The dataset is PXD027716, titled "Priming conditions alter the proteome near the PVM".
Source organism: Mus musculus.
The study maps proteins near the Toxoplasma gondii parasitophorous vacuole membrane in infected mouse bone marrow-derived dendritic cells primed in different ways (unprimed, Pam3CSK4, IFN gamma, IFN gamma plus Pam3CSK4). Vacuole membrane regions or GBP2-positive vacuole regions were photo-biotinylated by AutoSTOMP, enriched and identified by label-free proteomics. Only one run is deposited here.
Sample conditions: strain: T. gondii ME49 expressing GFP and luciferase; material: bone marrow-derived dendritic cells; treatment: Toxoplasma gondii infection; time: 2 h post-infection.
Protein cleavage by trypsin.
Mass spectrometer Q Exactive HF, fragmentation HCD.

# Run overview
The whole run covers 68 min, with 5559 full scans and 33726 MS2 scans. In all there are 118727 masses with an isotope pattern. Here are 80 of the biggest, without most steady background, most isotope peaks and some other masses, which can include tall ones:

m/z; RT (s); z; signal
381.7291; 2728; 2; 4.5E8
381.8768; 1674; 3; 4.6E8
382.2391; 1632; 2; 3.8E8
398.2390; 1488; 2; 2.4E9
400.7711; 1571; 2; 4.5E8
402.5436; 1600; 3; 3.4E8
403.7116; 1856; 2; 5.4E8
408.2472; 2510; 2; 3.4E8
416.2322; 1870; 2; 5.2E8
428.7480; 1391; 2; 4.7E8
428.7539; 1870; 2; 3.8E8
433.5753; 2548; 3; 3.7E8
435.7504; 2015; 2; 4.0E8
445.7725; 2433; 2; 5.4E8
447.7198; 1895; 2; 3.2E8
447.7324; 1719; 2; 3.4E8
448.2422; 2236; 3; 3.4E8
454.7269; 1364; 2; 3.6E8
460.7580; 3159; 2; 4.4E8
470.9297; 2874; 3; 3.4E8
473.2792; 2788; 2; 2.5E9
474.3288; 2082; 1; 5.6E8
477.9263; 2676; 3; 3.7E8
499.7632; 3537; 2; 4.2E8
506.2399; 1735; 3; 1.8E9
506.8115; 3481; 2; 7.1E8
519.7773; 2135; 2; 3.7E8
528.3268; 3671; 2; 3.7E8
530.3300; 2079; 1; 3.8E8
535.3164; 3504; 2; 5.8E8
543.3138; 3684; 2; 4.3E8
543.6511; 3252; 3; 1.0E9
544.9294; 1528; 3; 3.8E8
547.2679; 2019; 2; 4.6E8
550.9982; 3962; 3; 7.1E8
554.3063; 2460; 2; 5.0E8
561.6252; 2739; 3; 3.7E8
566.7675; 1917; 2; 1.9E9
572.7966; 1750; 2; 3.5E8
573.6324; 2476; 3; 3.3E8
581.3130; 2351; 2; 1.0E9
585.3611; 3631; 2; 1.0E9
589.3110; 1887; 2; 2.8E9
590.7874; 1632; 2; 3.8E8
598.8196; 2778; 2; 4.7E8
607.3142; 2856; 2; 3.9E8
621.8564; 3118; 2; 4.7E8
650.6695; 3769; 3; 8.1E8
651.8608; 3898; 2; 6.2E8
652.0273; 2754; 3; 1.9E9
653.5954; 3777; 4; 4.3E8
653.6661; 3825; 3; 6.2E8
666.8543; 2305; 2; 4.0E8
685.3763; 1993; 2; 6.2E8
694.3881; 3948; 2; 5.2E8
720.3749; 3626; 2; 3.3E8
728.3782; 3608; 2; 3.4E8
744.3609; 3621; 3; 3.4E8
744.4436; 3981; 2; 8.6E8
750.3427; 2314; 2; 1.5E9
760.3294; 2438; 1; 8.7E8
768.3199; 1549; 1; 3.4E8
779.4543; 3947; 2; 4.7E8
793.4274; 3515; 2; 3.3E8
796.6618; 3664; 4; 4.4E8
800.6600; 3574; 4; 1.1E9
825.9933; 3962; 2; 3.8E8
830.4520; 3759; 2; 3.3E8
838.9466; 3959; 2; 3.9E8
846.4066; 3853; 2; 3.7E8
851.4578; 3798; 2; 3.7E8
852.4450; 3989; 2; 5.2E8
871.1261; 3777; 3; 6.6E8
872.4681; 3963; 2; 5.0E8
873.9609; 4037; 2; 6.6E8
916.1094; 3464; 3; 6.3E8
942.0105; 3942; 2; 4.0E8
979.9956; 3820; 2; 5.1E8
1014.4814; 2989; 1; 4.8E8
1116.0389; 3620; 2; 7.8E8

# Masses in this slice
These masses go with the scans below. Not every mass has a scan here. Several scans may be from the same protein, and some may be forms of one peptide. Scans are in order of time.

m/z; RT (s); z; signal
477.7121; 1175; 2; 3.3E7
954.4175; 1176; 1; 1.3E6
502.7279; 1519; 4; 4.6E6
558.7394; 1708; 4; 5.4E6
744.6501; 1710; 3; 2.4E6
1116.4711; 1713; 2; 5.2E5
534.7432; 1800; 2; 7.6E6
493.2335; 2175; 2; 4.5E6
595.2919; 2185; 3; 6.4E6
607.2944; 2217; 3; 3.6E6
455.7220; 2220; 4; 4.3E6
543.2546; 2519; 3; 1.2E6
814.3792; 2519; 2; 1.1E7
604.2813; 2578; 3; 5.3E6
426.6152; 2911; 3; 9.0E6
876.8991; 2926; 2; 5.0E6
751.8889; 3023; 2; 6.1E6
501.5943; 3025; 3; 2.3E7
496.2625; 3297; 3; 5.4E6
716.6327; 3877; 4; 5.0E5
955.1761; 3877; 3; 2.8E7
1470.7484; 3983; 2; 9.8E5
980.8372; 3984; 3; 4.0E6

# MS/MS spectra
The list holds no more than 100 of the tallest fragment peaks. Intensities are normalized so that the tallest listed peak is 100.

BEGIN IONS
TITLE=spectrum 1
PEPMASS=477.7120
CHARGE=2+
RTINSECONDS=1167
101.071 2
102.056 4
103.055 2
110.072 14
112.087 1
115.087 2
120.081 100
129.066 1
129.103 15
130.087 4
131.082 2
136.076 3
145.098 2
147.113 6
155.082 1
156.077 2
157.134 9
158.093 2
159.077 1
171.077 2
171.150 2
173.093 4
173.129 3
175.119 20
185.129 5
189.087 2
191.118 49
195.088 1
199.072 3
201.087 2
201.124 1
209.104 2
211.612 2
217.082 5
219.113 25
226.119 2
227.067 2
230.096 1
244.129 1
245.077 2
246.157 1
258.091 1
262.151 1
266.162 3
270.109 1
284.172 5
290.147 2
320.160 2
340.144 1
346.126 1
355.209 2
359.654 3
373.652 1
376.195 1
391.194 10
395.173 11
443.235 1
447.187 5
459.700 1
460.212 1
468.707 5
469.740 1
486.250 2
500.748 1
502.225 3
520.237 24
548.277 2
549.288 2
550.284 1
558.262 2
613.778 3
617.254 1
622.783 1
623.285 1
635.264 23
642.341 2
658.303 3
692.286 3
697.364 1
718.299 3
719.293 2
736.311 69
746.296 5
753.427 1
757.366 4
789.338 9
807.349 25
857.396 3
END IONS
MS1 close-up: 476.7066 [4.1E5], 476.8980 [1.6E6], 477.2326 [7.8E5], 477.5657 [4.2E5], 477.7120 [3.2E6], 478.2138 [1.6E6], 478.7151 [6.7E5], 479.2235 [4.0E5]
Assignments: imm(E) at 102.056 | imm(R-NH3) at 112.087 | imm(F) at 120.081 | internal AT-CO at 145.098 | internal AT-H2O at 155.082 | y1-NH3 at 158.093 | internal AT at 173.093 | y1 at 175.119 | internal TD-CO at 189.087 | a2 at 191.118 | internal TD-H2O at 199.072 | internal TD at 217.082 | b2 at 219.113 | internal DE-H2O at 227.067 | internal DE at 245.077 | y2 at 290.147 | b3 at 320.160 | internal TDE at 346.126 | y6-H2O++ at 359.654 | y3 at 391.194 | y7-H2O++ at 395.173 | p-H2O++ at 468.707 | y4-H2O at 502.225 | y4 at 520.237 | y5-H2O at 617.254 | y5 at 635.264 | y6-H2O at 718.299 | y6 at 736.311 | y7-H2O at 789.338 | y7 at 807.349
Call: FATDETDR (99%)
Probably co-isolated: LAEDDKDGVMAHK [z=3] - y1 at 147.113 | b2 at 185.129 | y2 at 284.172 | y3 at 355.209 | y4 at 486.250 | y6 at 642.341 | y7 at 757.366

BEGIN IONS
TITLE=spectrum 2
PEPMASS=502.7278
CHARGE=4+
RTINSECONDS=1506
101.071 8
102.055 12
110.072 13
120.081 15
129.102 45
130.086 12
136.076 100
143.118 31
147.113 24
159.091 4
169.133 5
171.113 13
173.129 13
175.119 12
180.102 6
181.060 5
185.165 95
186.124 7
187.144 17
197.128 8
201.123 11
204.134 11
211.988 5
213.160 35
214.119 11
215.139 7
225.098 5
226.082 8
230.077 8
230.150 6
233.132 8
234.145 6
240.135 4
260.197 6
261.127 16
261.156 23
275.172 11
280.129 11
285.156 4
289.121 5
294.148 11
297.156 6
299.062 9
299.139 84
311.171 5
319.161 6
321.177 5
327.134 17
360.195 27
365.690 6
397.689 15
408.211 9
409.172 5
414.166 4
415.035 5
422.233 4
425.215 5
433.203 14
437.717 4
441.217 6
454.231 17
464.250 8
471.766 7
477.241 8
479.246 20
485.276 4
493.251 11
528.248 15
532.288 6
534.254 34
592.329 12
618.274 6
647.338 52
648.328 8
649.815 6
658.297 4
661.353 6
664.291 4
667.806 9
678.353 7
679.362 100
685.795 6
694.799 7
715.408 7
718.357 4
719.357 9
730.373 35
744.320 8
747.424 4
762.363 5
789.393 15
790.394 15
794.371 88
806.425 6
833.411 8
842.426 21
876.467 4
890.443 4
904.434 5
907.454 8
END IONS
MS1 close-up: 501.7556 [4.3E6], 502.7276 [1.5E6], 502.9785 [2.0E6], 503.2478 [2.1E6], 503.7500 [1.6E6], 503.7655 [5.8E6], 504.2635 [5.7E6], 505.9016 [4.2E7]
Assignments: a1 at 101.071 | imm(E) at 102.055 | imm(H) at 110.072 | imm(F) at 120.081 | y1-H2O at 129.102 | y1-NH3 at 130.086 | y1 at 147.113 | b2-H2O at 225.098 | b2-NH3 at 226.082 | y2-CH4SO at 230.150 | y2 at 294.148 | b4-H2O at 425.215 | y3 at 441.217 | y4-CH4SO at 464.250 | y4 at 528.248 | y6 at 744.320
Call: QNVTIM(+15.99)DHHTASESFM(+15.99)K (90%)
Probably co-isolated: YYSIASSSK [z=2] - y2 at 234.145 | y3 at 321.177 | b2 at 327.134 | y4 at 408.211 | b3 at 414.166 | y5 at 479.246 | y6 at 592.329 | y7 at 679.362 | y8 at 842.426

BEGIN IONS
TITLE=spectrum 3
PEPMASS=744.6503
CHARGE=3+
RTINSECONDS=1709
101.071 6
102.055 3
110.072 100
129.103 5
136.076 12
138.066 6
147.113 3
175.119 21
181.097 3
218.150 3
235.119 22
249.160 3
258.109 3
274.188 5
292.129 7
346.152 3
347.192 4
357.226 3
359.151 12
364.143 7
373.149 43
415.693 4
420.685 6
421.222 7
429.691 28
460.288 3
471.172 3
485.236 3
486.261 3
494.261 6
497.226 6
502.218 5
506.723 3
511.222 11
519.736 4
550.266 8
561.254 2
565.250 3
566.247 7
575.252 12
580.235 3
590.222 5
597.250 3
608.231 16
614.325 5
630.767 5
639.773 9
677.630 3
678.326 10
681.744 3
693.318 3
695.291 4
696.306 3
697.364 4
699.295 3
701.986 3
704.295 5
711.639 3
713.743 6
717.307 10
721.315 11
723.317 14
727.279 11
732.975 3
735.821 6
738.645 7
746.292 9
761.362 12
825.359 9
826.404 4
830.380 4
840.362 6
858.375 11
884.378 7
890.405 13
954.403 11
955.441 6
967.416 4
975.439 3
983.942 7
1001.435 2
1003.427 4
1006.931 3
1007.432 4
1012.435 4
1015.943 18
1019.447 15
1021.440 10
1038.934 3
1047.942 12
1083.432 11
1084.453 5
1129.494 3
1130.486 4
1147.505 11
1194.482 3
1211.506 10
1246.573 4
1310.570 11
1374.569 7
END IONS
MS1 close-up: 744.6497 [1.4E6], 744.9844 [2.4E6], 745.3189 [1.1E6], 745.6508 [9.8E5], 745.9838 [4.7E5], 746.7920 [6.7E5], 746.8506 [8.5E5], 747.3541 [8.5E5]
Assignments: imm(Q) at 101.071 | imm(E) at 102.055 | imm(H) at 110.072 | imm(Y) at 136.076 | y1 at 175.119 | b2 at 235.119 | internal QE at 258.109 | y2 at 274.188 | internal YQ at 292.129 | b3-H2O at 346.152 | y3-CH4SO at 357.226 | b6-H2O++ at 364.143 | b6++ at 373.149 | b7-H2O++ at 420.685 | y3 at 421.222 | b7++ at 429.691 | internal PEED at 471.172 | b8-H2O++ at 502.218 | b8++ at 511.222 | y4 at 550.266 | b9-H2O++ at 566.247 | b9++ at 575.252 | a5 at 580.235 | b5-H2O at 590.222 | y9-H2O++ at 597.250 | b5 at 608.231 | y5-CH4SO at 614.325 | b10-H2O++ at 630.767 | b10++ at 639.773 | y5 at 678.326 | b11-H2O++ at 695.291 | b11++ at 704.295 | internal PEEDHL at 721.315 | p-CH4SO+++ at 723.317 | b6-H2O at 727.279 | y11-NH3++ at 735.821 | p-H2O+++ at 738.645 | y6-CH4SO at 761.362 | y6 at 825.359 | a7 at 830.380 | b7-H2O at 840.362 | b7 at 858.375 | y7-CH4SO at 890.405 | y7 at 954.403 | b8-H2O at 1003.427 | y16-CH4SO++ at 1015.943 | y8-CH4SO at 1019.447 | b8 at 1021.440 | y16-H2O++ at 1038.934 | y16++ at 1047.942 | y9-CH4SO at 1147.505 | y9-NH3 at 1194.482 | y9 at 1211.506 | y10-CH4SO at 1310.570 | y10 at 1374.569
Call: HPEEDHLYQEEM(+15.99)QEM(+15.99)VR (99%)

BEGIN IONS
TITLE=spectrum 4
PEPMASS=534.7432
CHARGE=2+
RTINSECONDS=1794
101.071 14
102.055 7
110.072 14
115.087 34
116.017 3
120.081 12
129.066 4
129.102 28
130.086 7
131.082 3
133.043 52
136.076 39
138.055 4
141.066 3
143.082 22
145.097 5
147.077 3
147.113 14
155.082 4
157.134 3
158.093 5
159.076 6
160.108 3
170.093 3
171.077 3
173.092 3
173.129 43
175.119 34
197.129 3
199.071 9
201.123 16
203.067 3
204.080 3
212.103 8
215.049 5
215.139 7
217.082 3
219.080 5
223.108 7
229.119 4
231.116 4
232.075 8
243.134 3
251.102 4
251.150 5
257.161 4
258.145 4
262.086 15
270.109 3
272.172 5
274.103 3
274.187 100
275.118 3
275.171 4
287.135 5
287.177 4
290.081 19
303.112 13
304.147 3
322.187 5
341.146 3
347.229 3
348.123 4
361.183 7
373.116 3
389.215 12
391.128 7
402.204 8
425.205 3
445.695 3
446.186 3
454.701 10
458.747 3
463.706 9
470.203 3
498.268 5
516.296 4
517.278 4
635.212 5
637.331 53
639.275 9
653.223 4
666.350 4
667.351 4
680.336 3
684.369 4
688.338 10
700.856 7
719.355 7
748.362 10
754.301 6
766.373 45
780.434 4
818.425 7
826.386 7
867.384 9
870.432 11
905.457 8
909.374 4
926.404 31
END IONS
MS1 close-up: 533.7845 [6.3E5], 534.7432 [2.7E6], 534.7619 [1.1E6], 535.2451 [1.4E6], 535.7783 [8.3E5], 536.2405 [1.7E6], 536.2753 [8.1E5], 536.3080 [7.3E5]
Assignments: imm(E) at 102.055 | a2 at 115.087 | imm(F) at 120.081 | imm(C(cam)) at 133.043 | b2 at 143.082 | y1-NH3 at 158.093 | y1 at 175.119 | y2-NH3 at 257.161 | y2 at 274.187 | a3 at 275.118 | b3 at 303.112 | internal C(+57.02)ET-H2O at 373.116 | y3 at 389.215 | internal C(+57.02)ET at 391.128 | y7-H2O++ at 454.701 | y7++ at 463.706 | y5 at 637.331 | y6-H2O at 748.362 | y6 at 766.373 | y7-NH3 at 909.374 | y7 at 926.404
Call: AAC(+57.02)ETFDVR (99%)
Probably co-isolated: YSVDQESLK [z=2] - y1 at 147.113 | b2 at 251.102 | y3 at 347.229 | y6 at 719.355 | y7 at 818.425 | y8 at 905.457

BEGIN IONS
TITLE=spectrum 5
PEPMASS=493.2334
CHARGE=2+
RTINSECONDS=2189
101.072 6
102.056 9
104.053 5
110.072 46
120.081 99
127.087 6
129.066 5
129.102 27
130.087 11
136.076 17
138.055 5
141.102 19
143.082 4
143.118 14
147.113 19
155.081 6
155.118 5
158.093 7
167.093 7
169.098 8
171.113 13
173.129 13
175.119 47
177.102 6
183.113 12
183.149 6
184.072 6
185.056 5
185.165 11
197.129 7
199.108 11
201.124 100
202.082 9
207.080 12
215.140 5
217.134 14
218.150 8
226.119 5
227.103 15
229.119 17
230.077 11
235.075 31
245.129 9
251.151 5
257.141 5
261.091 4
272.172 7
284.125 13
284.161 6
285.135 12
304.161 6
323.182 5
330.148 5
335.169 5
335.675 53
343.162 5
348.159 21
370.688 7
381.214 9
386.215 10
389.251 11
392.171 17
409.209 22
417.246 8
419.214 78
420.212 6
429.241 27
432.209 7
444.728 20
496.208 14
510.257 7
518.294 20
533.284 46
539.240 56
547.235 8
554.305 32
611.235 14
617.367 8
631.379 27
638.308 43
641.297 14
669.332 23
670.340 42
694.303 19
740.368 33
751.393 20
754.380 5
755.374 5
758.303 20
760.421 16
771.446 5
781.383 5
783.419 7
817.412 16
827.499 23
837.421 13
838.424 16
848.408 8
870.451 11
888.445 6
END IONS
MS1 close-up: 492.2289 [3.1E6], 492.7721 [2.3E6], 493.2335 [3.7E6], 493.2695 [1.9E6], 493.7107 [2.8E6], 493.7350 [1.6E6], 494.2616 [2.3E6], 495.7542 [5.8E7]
Assignments: imm(M) at 104.053 | imm(F) at 120.081 | y1-NH3 at 158.093 | y1 at 175.119 | a2 at 207.080 | b2 at 235.075 | b3-CH4SO at 284.161 | b3-H2O at 330.148 | b3 at 348.159 | y3 at 392.171 | y4 at 539.240 | y5 at 638.308 | y6 at 751.393 | y7 at 838.424
Call: M(+15.99)SLVFGC(+57.02)R (99%)
Probably co-isolated: AGPELELTR [z=2] - b2 at 129.066 | b3 at 226.119 | y3 at 389.251 | y4 at 518.294 | y5 at 631.379 | y6 at 760.421

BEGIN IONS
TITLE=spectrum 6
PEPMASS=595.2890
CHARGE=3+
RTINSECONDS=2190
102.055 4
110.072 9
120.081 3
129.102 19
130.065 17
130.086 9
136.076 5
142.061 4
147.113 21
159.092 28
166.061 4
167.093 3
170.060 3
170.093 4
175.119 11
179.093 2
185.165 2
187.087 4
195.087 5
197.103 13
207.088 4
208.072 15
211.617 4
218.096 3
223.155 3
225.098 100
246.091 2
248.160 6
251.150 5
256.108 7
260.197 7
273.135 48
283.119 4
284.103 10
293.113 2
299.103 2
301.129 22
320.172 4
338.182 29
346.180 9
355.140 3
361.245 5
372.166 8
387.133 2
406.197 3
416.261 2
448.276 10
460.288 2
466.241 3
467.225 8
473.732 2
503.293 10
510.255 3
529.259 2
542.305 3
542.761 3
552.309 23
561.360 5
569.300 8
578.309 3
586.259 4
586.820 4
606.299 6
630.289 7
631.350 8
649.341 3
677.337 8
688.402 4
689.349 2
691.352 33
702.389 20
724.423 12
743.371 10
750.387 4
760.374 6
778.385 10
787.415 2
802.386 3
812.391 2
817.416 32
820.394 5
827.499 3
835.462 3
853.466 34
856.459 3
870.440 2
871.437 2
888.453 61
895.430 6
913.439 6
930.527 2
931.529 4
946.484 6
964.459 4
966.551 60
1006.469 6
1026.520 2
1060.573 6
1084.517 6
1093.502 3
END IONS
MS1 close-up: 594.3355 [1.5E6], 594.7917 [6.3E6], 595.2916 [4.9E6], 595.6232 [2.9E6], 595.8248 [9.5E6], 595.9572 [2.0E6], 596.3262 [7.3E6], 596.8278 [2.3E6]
Assignments: imm(E) at 102.055 | imm(F) at 120.081 | imm(Y) at 136.076 | imm(W) at 159.092 | y1 at 175.119 | y2-H2O at 320.172 | y2 at 338.182 | y5++ at 346.180 | y3 at 466.241 | b8-H2O++ at 473.732 | a5 at 578.309 | b5 at 606.299 | a6 at 649.341 | b6 at 677.337 | y5 at 691.352 | a7 at 750.387 | b7-H2O at 760.374 | b7 at 778.385 | y6-H2O at 802.386 | y6 at 820.394 | b8 at 964.459 | y7 at 1006.469 | b9 at 1093.502
Call: RFTSNATWEPQQYR (99%)
Probably co-isolated: SHLEYLSTLK [z=2] - y1 at 147.113 | b2 at 225.098 | y2 at 260.197 | y3 at 361.245 | y4 at 448.276 | b4 at 467.225 | y5 at 561.360 | b5 at 630.289 | y6 at 724.423 | b6 at 743.371 | y7 at 853.466 | y8 at 966.551

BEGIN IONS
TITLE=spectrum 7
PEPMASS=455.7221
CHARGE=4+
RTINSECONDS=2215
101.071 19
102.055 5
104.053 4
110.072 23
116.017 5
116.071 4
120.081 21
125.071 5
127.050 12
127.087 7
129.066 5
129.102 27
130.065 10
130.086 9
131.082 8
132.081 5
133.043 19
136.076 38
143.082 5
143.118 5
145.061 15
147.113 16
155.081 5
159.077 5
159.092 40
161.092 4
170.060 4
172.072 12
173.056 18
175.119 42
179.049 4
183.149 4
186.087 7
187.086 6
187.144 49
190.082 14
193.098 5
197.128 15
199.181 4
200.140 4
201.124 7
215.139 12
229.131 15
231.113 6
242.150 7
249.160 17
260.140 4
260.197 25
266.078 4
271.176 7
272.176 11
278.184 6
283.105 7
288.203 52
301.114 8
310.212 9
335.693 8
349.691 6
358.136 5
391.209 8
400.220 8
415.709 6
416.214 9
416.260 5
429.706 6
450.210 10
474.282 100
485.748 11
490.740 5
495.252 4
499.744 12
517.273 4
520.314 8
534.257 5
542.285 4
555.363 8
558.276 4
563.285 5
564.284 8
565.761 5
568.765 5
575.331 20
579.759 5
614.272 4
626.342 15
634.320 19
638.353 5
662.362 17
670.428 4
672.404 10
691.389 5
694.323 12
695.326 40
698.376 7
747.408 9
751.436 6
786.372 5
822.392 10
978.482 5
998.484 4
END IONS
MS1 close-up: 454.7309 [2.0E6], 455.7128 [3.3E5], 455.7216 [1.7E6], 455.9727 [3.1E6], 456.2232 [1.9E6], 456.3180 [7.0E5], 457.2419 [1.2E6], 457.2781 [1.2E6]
Assignments: imm(Q) at 101.071 | imm(H) at 110.072 | imm(C(cam)) at 133.043 | a2 at 145.061 | imm(W) at 159.092 | b2 at 173.056 | y1 at 175.119 | y3-NH3++ at 229.131 | y2-NH3 at 271.176 | b3-H2O at 283.105 | y2 at 288.203 | b3 at 301.114 | b4 at 358.136 | b9++ at 450.210 | y3 at 474.282 | b10-H2O++ at 490.740 | b10++ at 499.744 | internal PLHHG at 542.285 | y9++ at 558.276 | y4 at 575.331 | b11++ at 579.759 | b12-H2O++ at 614.272 | y5 at 662.362 | y6 at 822.392 | y8 at 978.482 | b10 at 998.484
Call: DGQGPLHHGVC(+57.02)STWIR (99%)

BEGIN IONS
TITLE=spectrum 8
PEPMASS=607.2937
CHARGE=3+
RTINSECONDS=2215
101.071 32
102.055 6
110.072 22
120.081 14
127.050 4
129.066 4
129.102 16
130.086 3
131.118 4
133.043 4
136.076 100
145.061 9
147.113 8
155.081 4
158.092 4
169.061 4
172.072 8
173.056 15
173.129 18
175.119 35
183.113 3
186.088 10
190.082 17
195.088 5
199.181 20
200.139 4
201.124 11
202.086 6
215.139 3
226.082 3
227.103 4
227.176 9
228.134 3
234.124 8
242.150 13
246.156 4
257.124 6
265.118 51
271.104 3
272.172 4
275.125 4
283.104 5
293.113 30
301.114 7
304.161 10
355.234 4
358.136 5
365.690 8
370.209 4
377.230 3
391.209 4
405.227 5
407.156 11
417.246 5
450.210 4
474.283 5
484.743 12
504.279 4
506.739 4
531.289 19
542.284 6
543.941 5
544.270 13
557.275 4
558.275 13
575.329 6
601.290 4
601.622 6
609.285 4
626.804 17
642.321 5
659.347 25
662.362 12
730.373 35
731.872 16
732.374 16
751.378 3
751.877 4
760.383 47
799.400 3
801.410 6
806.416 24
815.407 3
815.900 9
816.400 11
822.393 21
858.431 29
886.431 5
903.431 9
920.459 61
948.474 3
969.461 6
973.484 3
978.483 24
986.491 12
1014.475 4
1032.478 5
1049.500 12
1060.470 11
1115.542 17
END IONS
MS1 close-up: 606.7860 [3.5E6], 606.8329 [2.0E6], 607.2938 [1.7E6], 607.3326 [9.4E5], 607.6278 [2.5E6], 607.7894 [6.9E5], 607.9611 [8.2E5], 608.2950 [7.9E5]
Same neutral mass as scan 7, in a different charge state and at about the same time. Shared peaks include that scan's b9++, y1, y3, y4, y5, y6, y8 and y9++.
Assignments: imm(Q) at 101.071 | imm(H) at 110.072 | imm(C(cam)) at 133.043 | a2 at 145.061 | y1-NH3 at 158.092 | b2 at 173.056 | y1 at 175.119 | b3-H2O at 283.104 | b3 at 301.114 | b4 at 358.136 | internal GPLH at 405.227 | b9++ at 450.210 | y3 at 474.283 | internal PLHHG at 542.284 | y9++ at 558.275 | y4 at 575.329 | p-H2O+++ at 601.290 | p-NH3+++ at 601.622 | y10++ at 626.804 | y5 at 662.362 | y12++ at 731.872 | y12++ M+1 at 732.374 | y13-H2O++ at 751.378 | y13-H2O++ M+1 at 751.877 | y13++ at 760.383 | y14-H2O++ at 815.407 | y14-NH3++ at 815.900 | y14-NH3++ M+1 at 816.400 | y6 at 822.393 | y8 at 978.483 | y9 at 1115.542
Call: DGQGPLHHGVC(+57.02)STWIR (99%)
Probably co-isolated: YENFQNLER [z=2] - b2 at 293.113 | y2 at 304.161 | b3 at 407.156 | y3 at 417.246 | y4 at 531.289 | y5 at 659.347 | y6 at 806.416 | y7 at 920.459 | y8 at 1049.500

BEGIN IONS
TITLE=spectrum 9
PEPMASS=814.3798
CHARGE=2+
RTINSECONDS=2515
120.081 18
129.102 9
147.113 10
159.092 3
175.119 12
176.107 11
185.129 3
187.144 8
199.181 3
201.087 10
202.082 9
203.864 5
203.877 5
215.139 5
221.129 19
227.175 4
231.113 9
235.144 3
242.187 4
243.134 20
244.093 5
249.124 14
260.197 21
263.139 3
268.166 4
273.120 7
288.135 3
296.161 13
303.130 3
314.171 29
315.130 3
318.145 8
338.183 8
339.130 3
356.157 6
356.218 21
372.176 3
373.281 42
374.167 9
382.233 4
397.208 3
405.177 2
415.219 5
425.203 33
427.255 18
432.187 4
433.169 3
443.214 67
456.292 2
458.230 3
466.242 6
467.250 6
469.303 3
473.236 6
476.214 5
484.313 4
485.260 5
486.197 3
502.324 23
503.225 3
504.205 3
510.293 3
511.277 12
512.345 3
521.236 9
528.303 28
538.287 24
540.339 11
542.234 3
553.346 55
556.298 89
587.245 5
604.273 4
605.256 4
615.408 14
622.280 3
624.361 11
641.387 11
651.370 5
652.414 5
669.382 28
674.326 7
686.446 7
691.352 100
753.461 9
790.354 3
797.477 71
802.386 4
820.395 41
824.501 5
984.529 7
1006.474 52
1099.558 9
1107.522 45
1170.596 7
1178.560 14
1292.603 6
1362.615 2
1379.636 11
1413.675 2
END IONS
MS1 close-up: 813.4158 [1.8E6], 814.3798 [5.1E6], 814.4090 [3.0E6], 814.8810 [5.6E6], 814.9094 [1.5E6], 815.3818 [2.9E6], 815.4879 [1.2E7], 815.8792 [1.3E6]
Against scan 6, this peptide measures about 156.10 Da lighter. Shared peaks include scan 6's y1, y2, y3, y5, y6 and y7. Shifted by that mass: that scan's b6 to 521.236 (b5 here), b7 to 622.280 (b6 here).
Assignments: imm(F) at 120.081 | imm(W) at 159.092 | y1 at 175.119 | a2 at 221.129 | b2-H2O at 231.113 | b2 at 249.124 | internal SNA at 273.120 | internal TSN at 303.130 | b3-H2O at 318.145 | y2 at 338.183 | internal TSNA at 374.167 | b4-H2O at 432.187 | b4-NH3 at 433.169 | y3 at 466.242 | b5-H2O at 503.225 | b5-NH3 at 504.205 | b5 at 521.236 | b6-H2O at 604.273 | b6-NH3 at 605.256 | b6 at 622.280 | y5-NH3 at 674.326 | y5 at 691.352 | b7-H2O at 790.354 | y6-H2O at 802.386 | y6 at 820.395 | y7 at 1006.474 | y8 at 1107.522 | y9 at 1178.560 | y10 at 1292.603 | y11-NH3 at 1362.615 | y11 at 1379.636
Call: FTSNATWEPQQYR (99%)

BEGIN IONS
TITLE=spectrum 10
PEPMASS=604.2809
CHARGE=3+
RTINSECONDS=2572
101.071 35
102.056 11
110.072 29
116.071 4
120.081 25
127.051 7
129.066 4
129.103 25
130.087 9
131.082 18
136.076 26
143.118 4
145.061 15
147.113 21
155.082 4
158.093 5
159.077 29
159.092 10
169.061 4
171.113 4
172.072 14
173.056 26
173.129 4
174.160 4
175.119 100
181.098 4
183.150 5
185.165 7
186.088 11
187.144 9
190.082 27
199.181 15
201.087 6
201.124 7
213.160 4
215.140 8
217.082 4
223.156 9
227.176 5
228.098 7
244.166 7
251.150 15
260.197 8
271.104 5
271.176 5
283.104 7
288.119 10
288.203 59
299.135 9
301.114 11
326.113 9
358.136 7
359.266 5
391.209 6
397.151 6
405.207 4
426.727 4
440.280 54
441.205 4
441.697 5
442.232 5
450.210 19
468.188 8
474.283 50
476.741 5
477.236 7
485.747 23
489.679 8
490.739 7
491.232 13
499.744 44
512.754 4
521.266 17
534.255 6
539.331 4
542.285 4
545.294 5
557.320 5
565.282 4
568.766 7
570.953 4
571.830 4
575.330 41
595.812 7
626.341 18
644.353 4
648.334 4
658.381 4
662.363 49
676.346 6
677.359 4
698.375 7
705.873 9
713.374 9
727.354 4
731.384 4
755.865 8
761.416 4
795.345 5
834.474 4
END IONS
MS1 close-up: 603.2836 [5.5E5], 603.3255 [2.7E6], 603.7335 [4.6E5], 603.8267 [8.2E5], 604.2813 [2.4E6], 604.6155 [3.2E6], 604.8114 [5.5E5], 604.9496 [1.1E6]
Compared with scan 8, this peptide measures about 9.04 Da lighter. The peaks in common include that scan's b2, b3, b4, b9++, y1, y3, y4 and y5. Shifted by that mass, divided by the ion's charge: scan 8's y12++ to 727.354, y13++ to 755.865.
Assignments: imm(Q) at 101.071 | imm(H) at 110.072 | a2 at 145.061 | internal GP at 155.082 | y1-NH3 at 158.093 | imm(W) at 159.092 | b2 at 173.056 | y1 at 175.119 | internal GQ at 186.088 | internal LH-CO at 223.156 | internal LH at 251.150 | y2-NH3 at 271.176 | b3-H2O at 283.104 | y2 at 288.203 | b3 at 301.114 | b4 at 358.136 | b9-H2O++ at 441.205 | b9-NH3++ at 441.697 | b9++ at 450.210 | y3 at 474.283 | b10-H2O++ at 490.739 | b10-NH3++ at 491.232 | b10++ at 499.744 | internal PLHHG at 542.285 | y4-H2O at 557.320 | y4 at 575.330 | y5-H2O at 644.353 | y5 at 662.363 | y12++ at 727.354 | y13++ at 755.865 | y6-H2O at 795.345
Call: DGQGPLHHGVC(+47.98)STWIR (90%)

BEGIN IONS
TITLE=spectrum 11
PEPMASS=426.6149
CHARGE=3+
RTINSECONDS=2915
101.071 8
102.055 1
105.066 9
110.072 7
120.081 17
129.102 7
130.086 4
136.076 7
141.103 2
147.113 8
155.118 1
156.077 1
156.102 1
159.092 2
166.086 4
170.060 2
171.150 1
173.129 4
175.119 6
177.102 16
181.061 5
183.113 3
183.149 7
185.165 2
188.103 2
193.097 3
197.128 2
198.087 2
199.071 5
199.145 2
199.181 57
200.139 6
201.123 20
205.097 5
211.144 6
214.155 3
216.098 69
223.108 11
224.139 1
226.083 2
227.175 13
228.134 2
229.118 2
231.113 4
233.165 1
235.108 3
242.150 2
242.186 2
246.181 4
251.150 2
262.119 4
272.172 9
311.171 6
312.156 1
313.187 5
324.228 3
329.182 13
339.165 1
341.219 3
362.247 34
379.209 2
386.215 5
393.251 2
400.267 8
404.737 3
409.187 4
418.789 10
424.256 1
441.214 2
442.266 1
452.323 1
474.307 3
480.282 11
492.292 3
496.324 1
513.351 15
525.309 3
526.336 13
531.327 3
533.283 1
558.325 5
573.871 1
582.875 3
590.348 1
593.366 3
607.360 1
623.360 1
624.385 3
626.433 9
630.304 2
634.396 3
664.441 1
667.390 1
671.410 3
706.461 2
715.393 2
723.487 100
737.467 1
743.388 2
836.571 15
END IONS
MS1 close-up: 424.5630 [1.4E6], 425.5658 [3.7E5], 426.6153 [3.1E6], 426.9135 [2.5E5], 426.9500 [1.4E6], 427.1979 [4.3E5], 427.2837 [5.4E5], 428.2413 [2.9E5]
Assignments: imm(Q) at 101.071 | internal LS-CO at 173.129 | y1 at 175.119 | internal LS-H2O at 183.113 | internal LP-CO at 183.149 | internal SQ-CO at 188.103 | internal SQ-H2O at 198.087 | a2 at 199.181 | internal LS at 201.123 | internal LP at 211.144 | internal QL-CO at 214.155 | internal SQ at 216.098 | b2 at 227.175 | internal QL at 242.150 | internal LK at 242.186 | y2 at 272.172 | internal LSQ-H2O at 311.171 | internal LPI at 324.228 | internal LSQ at 329.182 | y6++ at 362.247 | y3 at 400.267 | y7++ at 418.789 | b4-H2O at 424.256 | b4 at 442.266 | internal PILK at 452.323 | y8-NH3++ at 474.307 | y4-NH3 at 496.324 | y4 at 513.351 | y9++ at 526.336 | y10-H2O++ at 573.871 | y10++ at 582.875 | y5 at 626.433 | b6-H2O at 634.396 | y6-NH3 at 706.461 | y6 at 723.487 | y7 at 836.571
Call: LLSQLPILKPR (99%)

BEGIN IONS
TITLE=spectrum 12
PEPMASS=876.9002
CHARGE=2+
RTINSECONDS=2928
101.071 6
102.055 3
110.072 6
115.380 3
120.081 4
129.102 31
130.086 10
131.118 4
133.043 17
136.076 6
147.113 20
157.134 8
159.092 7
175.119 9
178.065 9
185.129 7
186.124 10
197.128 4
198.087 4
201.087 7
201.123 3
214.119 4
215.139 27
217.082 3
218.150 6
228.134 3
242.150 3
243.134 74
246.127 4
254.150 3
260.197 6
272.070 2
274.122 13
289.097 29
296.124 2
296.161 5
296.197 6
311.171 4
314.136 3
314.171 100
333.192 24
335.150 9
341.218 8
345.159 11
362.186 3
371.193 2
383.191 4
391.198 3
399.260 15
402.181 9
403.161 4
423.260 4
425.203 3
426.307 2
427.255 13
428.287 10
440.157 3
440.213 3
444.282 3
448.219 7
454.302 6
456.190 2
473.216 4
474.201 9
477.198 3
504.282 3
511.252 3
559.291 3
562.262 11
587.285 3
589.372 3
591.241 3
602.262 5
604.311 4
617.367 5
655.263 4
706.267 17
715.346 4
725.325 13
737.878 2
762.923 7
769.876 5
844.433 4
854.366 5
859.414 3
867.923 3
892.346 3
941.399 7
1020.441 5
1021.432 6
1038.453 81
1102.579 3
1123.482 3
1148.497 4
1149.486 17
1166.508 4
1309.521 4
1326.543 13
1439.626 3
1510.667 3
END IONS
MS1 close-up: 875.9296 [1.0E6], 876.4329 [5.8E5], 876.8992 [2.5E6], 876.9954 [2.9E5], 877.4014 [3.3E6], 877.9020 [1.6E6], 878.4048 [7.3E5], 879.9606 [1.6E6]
Assignments: imm(Q) at 101.071 | imm(E) at 102.055 | y1-H2O at 129.102 | y1-NH3 at 130.086 | imm(C(cam)) at 133.043 | imm(Y) at 136.076 | y1 at 147.113 | internal AL-CO at 157.134 | imm(W) at 159.092 | internal AL at 185.129 | internal EA at 201.087 | a2 at 215.139 | internal SE at 217.082 | b2 at 243.134 | internal LC(+57.02)-CO at 246.127 | internal LC(+57.02) at 274.122 | internal C(+57.02)Q at 289.097 | internal PSE-H2O at 296.124 | b3-H2O at 296.161 | internal PSE at 314.136 | b3 at 314.171 | y2 at 333.192 | internal ALC(+57.02) at 345.159 | a4 at 399.260 | internal LC(+57.02)Q at 402.181 | b4 at 427.255 | y3 at 448.219 | internal ALC(+57.02)Q at 473.216 | internal EALC(+57.02) at 474.201 | internal PSEY at 477.198 | a5 at 559.291 | y4 at 562.262 | b5 at 587.285 | internal PSEYN at 591.241 | y10-NH3++ at 655.263 | internal PSEYND at 706.267 | b6 at 715.346 | y5 at 725.325 | y6 at 854.366 | y7 at 941.399 | y8-H2O at 1020.441 | y8-NH3 at 1021.432 | y8 at 1038.453 | y9-H2O at 1148.497 | y9-NH3 at 1149.486 | y9 at 1166.508 | y10-NH3 at 1309.521 | y10 at 1326.543 | y11 at 1439.626 | y12 at 1510.667
Call: LEALC(+57.02)QPSEYNDWK (99%)

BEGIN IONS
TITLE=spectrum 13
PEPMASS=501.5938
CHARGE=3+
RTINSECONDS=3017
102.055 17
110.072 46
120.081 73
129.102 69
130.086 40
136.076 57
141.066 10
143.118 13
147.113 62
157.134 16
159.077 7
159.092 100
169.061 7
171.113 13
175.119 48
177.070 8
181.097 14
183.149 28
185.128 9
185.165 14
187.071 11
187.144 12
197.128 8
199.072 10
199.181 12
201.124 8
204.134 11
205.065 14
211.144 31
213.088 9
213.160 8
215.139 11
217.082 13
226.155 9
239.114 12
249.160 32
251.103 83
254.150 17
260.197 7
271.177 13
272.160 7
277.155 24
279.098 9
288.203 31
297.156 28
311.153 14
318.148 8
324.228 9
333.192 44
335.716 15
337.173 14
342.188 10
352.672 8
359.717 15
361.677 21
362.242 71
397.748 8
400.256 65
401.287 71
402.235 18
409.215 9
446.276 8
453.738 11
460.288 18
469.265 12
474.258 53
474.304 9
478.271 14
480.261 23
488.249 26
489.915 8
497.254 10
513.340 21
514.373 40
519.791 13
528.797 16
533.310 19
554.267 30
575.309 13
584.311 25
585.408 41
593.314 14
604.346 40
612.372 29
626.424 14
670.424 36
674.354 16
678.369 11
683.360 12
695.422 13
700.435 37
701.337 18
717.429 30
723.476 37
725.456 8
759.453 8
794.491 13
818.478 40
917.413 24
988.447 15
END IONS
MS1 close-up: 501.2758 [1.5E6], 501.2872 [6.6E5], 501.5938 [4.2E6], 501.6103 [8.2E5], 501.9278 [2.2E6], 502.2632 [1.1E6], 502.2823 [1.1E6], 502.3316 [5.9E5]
Assignments: imm(E) at 102.055 | imm(H) at 110.072 | y1-H2O at 129.102 | y1-NH3 at 130.086 | b2-CH4SO at 141.066 | y1 at 147.113 | imm(W) at 159.092 | a2 at 177.070 | b2 at 205.065 | b3-CH4SO at 254.150 | internal LAS at 272.160 | b3 at 318.148 | y2 at 333.192 | y3 at 446.276 | y8-H2O++ at 469.265 | y8++ at 478.271 | p-CH4SO+++ at 480.261 | y9-H2O++ at 519.791 | y9++ at 528.797 | y4 at 533.310 | y10-H2O++ at 584.311 | y10++ at 593.314 | y5 at 604.346 | y12++ at 678.369 | y6 at 717.429 | y7 at 818.478
Call: M(+15.99)GLETHTLASLWK (99%)

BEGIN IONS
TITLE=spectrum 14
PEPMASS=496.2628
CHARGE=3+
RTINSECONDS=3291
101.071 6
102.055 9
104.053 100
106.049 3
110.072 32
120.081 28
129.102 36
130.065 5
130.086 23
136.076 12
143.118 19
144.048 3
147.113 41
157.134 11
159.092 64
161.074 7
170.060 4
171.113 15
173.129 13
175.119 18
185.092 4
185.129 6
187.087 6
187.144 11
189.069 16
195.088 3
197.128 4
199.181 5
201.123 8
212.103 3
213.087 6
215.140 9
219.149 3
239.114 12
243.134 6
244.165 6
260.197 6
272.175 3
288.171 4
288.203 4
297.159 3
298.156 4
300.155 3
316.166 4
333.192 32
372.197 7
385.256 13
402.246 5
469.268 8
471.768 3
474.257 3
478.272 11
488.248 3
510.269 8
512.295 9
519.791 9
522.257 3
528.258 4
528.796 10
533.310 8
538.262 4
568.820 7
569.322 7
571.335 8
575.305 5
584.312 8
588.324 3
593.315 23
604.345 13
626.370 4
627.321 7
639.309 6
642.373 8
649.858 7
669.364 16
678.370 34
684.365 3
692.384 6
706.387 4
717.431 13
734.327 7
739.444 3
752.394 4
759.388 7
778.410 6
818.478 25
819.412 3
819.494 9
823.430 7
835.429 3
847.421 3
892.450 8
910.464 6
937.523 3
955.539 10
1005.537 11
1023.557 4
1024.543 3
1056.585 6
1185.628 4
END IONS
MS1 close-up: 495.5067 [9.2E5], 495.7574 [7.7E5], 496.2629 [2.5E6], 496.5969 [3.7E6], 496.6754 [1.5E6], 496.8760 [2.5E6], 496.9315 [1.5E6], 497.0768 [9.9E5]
Compared with scan 13, the neutral mass is about 15.99 Da lighter. The peaks in common include that scan's y4, y5, y6, y7, y8++, y9++, y10++ and y12++. Moved by the same mass: that scan's b2 to 189.069.
Assignments: imm(E) at 102.055 | imm(M) at 104.053 | imm(H) at 110.072 | y1-H2O at 129.102 | y1-NH3 at 130.086 | internal GL-CO at 143.118 | y1 at 147.113 | internal LA-CO at 157.134 | imm(W) at 159.092 | a2 at 161.074 | internal GL at 171.113 | internal SL-CO at 173.129 | internal LA at 185.129 | internal TL-CO at 187.144 | b2 at 189.069 | internal TL-H2O at 197.128 | internal SL at 201.123 | internal TL at 215.140 | internal TH at 239.114 | internal LE at 243.134 | internal GLE at 300.155 | y2-NH3 at 316.166 | y2 at 333.192 | y8-H2O++ at 469.268 | y8++ at 478.272 | y9-H2O++ at 519.791 | y9++ at 528.796 | y4 at 533.310 | y10-H2O++ at 584.312 | y10++ at 593.315 | y5 at 604.345 | y11++ at 649.858 | y12-H2O++ at 669.364 | y12++ at 678.370 | y6 at 717.431 | y7 at 818.478 | y8-H2O at 937.523 | y8 at 955.539 | y9 at 1056.585 | y10 at 1185.628
Call: MGLETHTLASLWK (99%)

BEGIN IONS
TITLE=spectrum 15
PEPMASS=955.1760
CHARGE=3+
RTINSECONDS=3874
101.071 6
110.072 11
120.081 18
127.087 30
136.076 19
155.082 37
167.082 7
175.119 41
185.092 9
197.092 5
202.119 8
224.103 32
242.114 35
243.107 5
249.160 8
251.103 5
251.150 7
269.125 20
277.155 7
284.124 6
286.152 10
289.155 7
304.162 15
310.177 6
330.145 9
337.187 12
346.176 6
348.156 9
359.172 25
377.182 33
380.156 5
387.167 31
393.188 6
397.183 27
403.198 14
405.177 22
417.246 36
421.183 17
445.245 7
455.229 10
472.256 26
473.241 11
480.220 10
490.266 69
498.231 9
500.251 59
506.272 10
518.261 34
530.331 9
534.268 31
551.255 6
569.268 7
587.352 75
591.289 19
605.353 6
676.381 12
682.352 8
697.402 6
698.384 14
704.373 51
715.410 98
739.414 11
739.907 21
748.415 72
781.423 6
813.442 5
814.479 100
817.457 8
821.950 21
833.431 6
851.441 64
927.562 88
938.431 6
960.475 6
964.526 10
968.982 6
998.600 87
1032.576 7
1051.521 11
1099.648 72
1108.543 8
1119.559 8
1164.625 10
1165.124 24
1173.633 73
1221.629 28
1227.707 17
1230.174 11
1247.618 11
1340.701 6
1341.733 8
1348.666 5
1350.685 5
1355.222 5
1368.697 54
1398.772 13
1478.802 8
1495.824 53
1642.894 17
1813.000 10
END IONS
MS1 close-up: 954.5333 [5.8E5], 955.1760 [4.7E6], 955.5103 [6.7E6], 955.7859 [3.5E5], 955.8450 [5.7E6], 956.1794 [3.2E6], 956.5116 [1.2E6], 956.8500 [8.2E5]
Assignments: imm(Q) at 101.071 | imm(H) at 110.072 | imm(F) at 120.081 | a2 at 127.087 | imm(Y) at 136.076 | b2 at 155.082 | internal PS-H2O at 167.082 | y1 at 175.119 | internal PS at 185.092 | b3-H2O at 224.103 | b3 at 242.114 | internal NQ at 243.107 | internal YL-CO at 249.160 | internal SY at 251.103 | internal HL at 251.150 | internal PGN at 269.125 | internal YL at 277.155 | internal PGE at 284.124 | y2-H2O at 286.152 | y2 at 304.162 | internal PSY-H2O at 330.145 | internal PSY at 348.156 | a4 at 377.182 | b4-H2O at 387.167 | internal PGNQ at 397.183 | b4 at 405.177 | y3 at 417.246 | internal PGEH at 421.183 | a5 at 490.266 | internal PGNQT at 498.231 | b5-H2O at 500.251 | b5 at 518.261 | y4 at 530.331 | internal PGEHL at 534.268 | internal PGNQTA at 569.268 | y5 at 587.352 | internal PGEHLG at 591.289 | y11-H2O++ at 605.353 | y6-H2O at 697.402 | y6-NH3 at 698.384 | y6 at 715.410 | y14-H2O++ at 739.414 | y14-NH3++ at 739.907 | y14++ at 748.415 | y15-NH3++ at 813.442 | y7 at 814.479 | y15++ at 821.950 | y8 at 927.562 | b9 at 938.431 | b19-NH3++ at 960.475 | b19++ at 968.982 | y9 at 998.600 | b10 at 1051.521 | y10 at 1099.648 | b11 at 1108.543 | y22-H2O++ at 1164.625 | y22-NH3++ at 1165.124 | y22++ at 1173.633 | b12 at 1221.629 | y11 at 1227.707 | y23++ at 1230.174 | a13 at 1340.701 | b13-H2O at 1350.685 | y25++ at 1355.222 | b13 at 1368.697 | y13 at 1398.772 | y14-NH3 at 1478.802 | y14 at 1495.824 | y15 at 1642.894 | y17 at 1813.000
Call: GPSYLPGEHLGIFPGNQTALVQGILER (99%)

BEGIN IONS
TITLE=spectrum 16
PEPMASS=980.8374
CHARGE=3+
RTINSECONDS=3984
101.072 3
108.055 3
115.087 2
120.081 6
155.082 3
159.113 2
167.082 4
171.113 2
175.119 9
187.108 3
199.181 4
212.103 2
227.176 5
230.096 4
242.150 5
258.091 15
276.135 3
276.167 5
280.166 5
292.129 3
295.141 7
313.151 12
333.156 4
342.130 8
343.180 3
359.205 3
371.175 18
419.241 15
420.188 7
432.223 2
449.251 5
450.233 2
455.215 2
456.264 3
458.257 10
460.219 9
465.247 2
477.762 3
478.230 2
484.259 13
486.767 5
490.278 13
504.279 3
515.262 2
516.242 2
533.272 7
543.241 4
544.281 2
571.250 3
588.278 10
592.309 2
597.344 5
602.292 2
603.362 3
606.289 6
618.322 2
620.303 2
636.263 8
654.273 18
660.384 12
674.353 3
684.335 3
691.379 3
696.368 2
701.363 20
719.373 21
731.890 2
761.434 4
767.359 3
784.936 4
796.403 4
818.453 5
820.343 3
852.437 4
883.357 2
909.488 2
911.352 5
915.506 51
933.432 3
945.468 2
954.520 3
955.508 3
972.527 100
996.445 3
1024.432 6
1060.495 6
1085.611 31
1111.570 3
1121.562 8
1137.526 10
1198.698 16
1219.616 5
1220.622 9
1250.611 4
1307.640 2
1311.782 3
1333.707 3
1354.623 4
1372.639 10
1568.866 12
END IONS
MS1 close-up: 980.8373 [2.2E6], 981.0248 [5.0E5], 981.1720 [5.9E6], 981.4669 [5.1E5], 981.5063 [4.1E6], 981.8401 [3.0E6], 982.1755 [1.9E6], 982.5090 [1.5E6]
Assignments: imm(Q) at 101.072 | imm(F) at 120.081 | internal GP at 155.082 | a2 at 159.113 | internal IG at 171.113 | y1 at 175.119 | b2 at 187.108 | internal IL-CO at 199.181 | internal GPG at 212.103 | internal IL at 227.176 | internal PC(+57.02)-CO at 230.096 | internal QL at 242.150 | internal PC(+57.02) at 258.091 | internal FQ at 276.135 | internal SGF at 292.129 | b4-H2O at 313.151 | internal GFQ at 333.156 | internal PED at 342.130 | internal PC(+57.02)I at 371.175 | y3 at 419.241 | internal SGFQ at 420.188 | y9-H2O++ at 449.251 | a5 at 450.233 | internal LPED at 455.215 | y9++ at 458.257 | b5-H2O at 460.219 | y10-H2O++ at 477.762 | b5 at 478.230 | internal PC(+57.02)IL at 484.259 | y10++ at 486.767 | y4 at 490.278 | b6-H2O at 588.278 | internal PC(+57.02)ILI at 597.344 | y5 at 603.362 | b6 at 606.289 | internal PEDPSQ at 654.273 | y6 at 660.384 | a7 at 691.379 | b7-H2O at 701.363 | b7 at 719.373 | y7 at 761.434 | y15++ at 784.936 | y8 at 818.453 | y9 at 915.506 | b9 at 945.468 | y10-H2O at 954.520 | y10-NH3 at 955.508 | y10 at 972.527 | b10 at 1060.495 | y11 at 1085.611 | y21++ at 1111.570 | y12 at 1198.698 | y13 at 1311.782 | b13-H2O at 1354.623 | b13 at 1372.639 | y15 at 1568.866
Call: SVSGFQLPEDPSQPC(+57.02)ILIGPGTGIAPFR (99%)
Probably co-isolated: NHVQPYIPSILEALM(+15.99)VPTSQGFTEVR [z=3] - y4 at 504.279 | b7 at 852.437 | y10 at 1121.562 | y11 at 1220.622

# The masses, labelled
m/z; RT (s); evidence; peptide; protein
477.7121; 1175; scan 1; FATDETDR; Nos2
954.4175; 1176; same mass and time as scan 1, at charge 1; FATDETDR; Nos2
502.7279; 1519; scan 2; QNVTIM(+15.99)DHHTASESFM(+15.99)K; Nos2
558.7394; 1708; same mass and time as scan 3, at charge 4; HPEEDHLYQEEM(+15.99)QEM(+15.99)VR; Nos2
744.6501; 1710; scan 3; HPEEDHLYQEEM(+15.99)QEM(+15.99)VR; Nos2
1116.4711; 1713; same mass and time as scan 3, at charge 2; HPEEDHLYQEEM(+15.99)QEM(+15.99)VR; Nos2
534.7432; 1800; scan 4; AAC(+57.02)ETFDVR; Nos2
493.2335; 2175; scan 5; M(+15.99)SLVFGC(+57.02)R; Nos2
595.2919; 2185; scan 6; RFTSNATWEPQQYR; Nos2
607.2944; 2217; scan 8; DGQGPLHHGVC(+57.02)STWIR; Nos2
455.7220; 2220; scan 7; DGQGPLHHGVC(+57.02)STWIR; Nos2
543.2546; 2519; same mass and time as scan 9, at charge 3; FTSNATWEPQQYR; Nos2
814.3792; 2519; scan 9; FTSNATWEPQQYR; Nos2
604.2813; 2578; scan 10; DGQGPLHHGVC(+47.98)STWIR; Nos2
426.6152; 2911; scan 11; LLSQLPILKPR; Nos2
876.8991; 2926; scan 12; LEALC(+57.02)QPSEYNDWK; Nos2
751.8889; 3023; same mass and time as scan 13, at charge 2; M(+15.99)GLETHTLASLWK; Nos2
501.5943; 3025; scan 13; M(+15.99)GLETHTLASLWK; Nos2
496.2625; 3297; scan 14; MGLETHTLASLWK; Nos2
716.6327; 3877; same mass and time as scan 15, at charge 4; GPSYLPGEHLGIFPGNQTALVQGILER; Nos2
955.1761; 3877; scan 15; GPSYLPGEHLGIFPGNQTALVQGILER; Nos2
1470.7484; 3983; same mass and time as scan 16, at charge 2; SVSGFQLPEDPSQPC(+57.02)ILIGPGTGIAPFR; Nos2
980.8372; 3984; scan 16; SVSGFQLPEDPSQPC(+57.02)ILIGPGTGIAPFR; Nos2

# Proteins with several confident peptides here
- Scans 1, 2, 3, 4, 5, 6, 7, 8, 9, 10, 11, 12, 13, 14, 15 and 16: 13 peptides of Nitric oxide synthase, inducible (Nos2, P29477). These scans cover residues 393-405, 423-439, 673-681, 691-704, 758-784, 843-850, 853-866, 890-900, 928-943, 957-984 and 1004-1028 of its 1144 residues.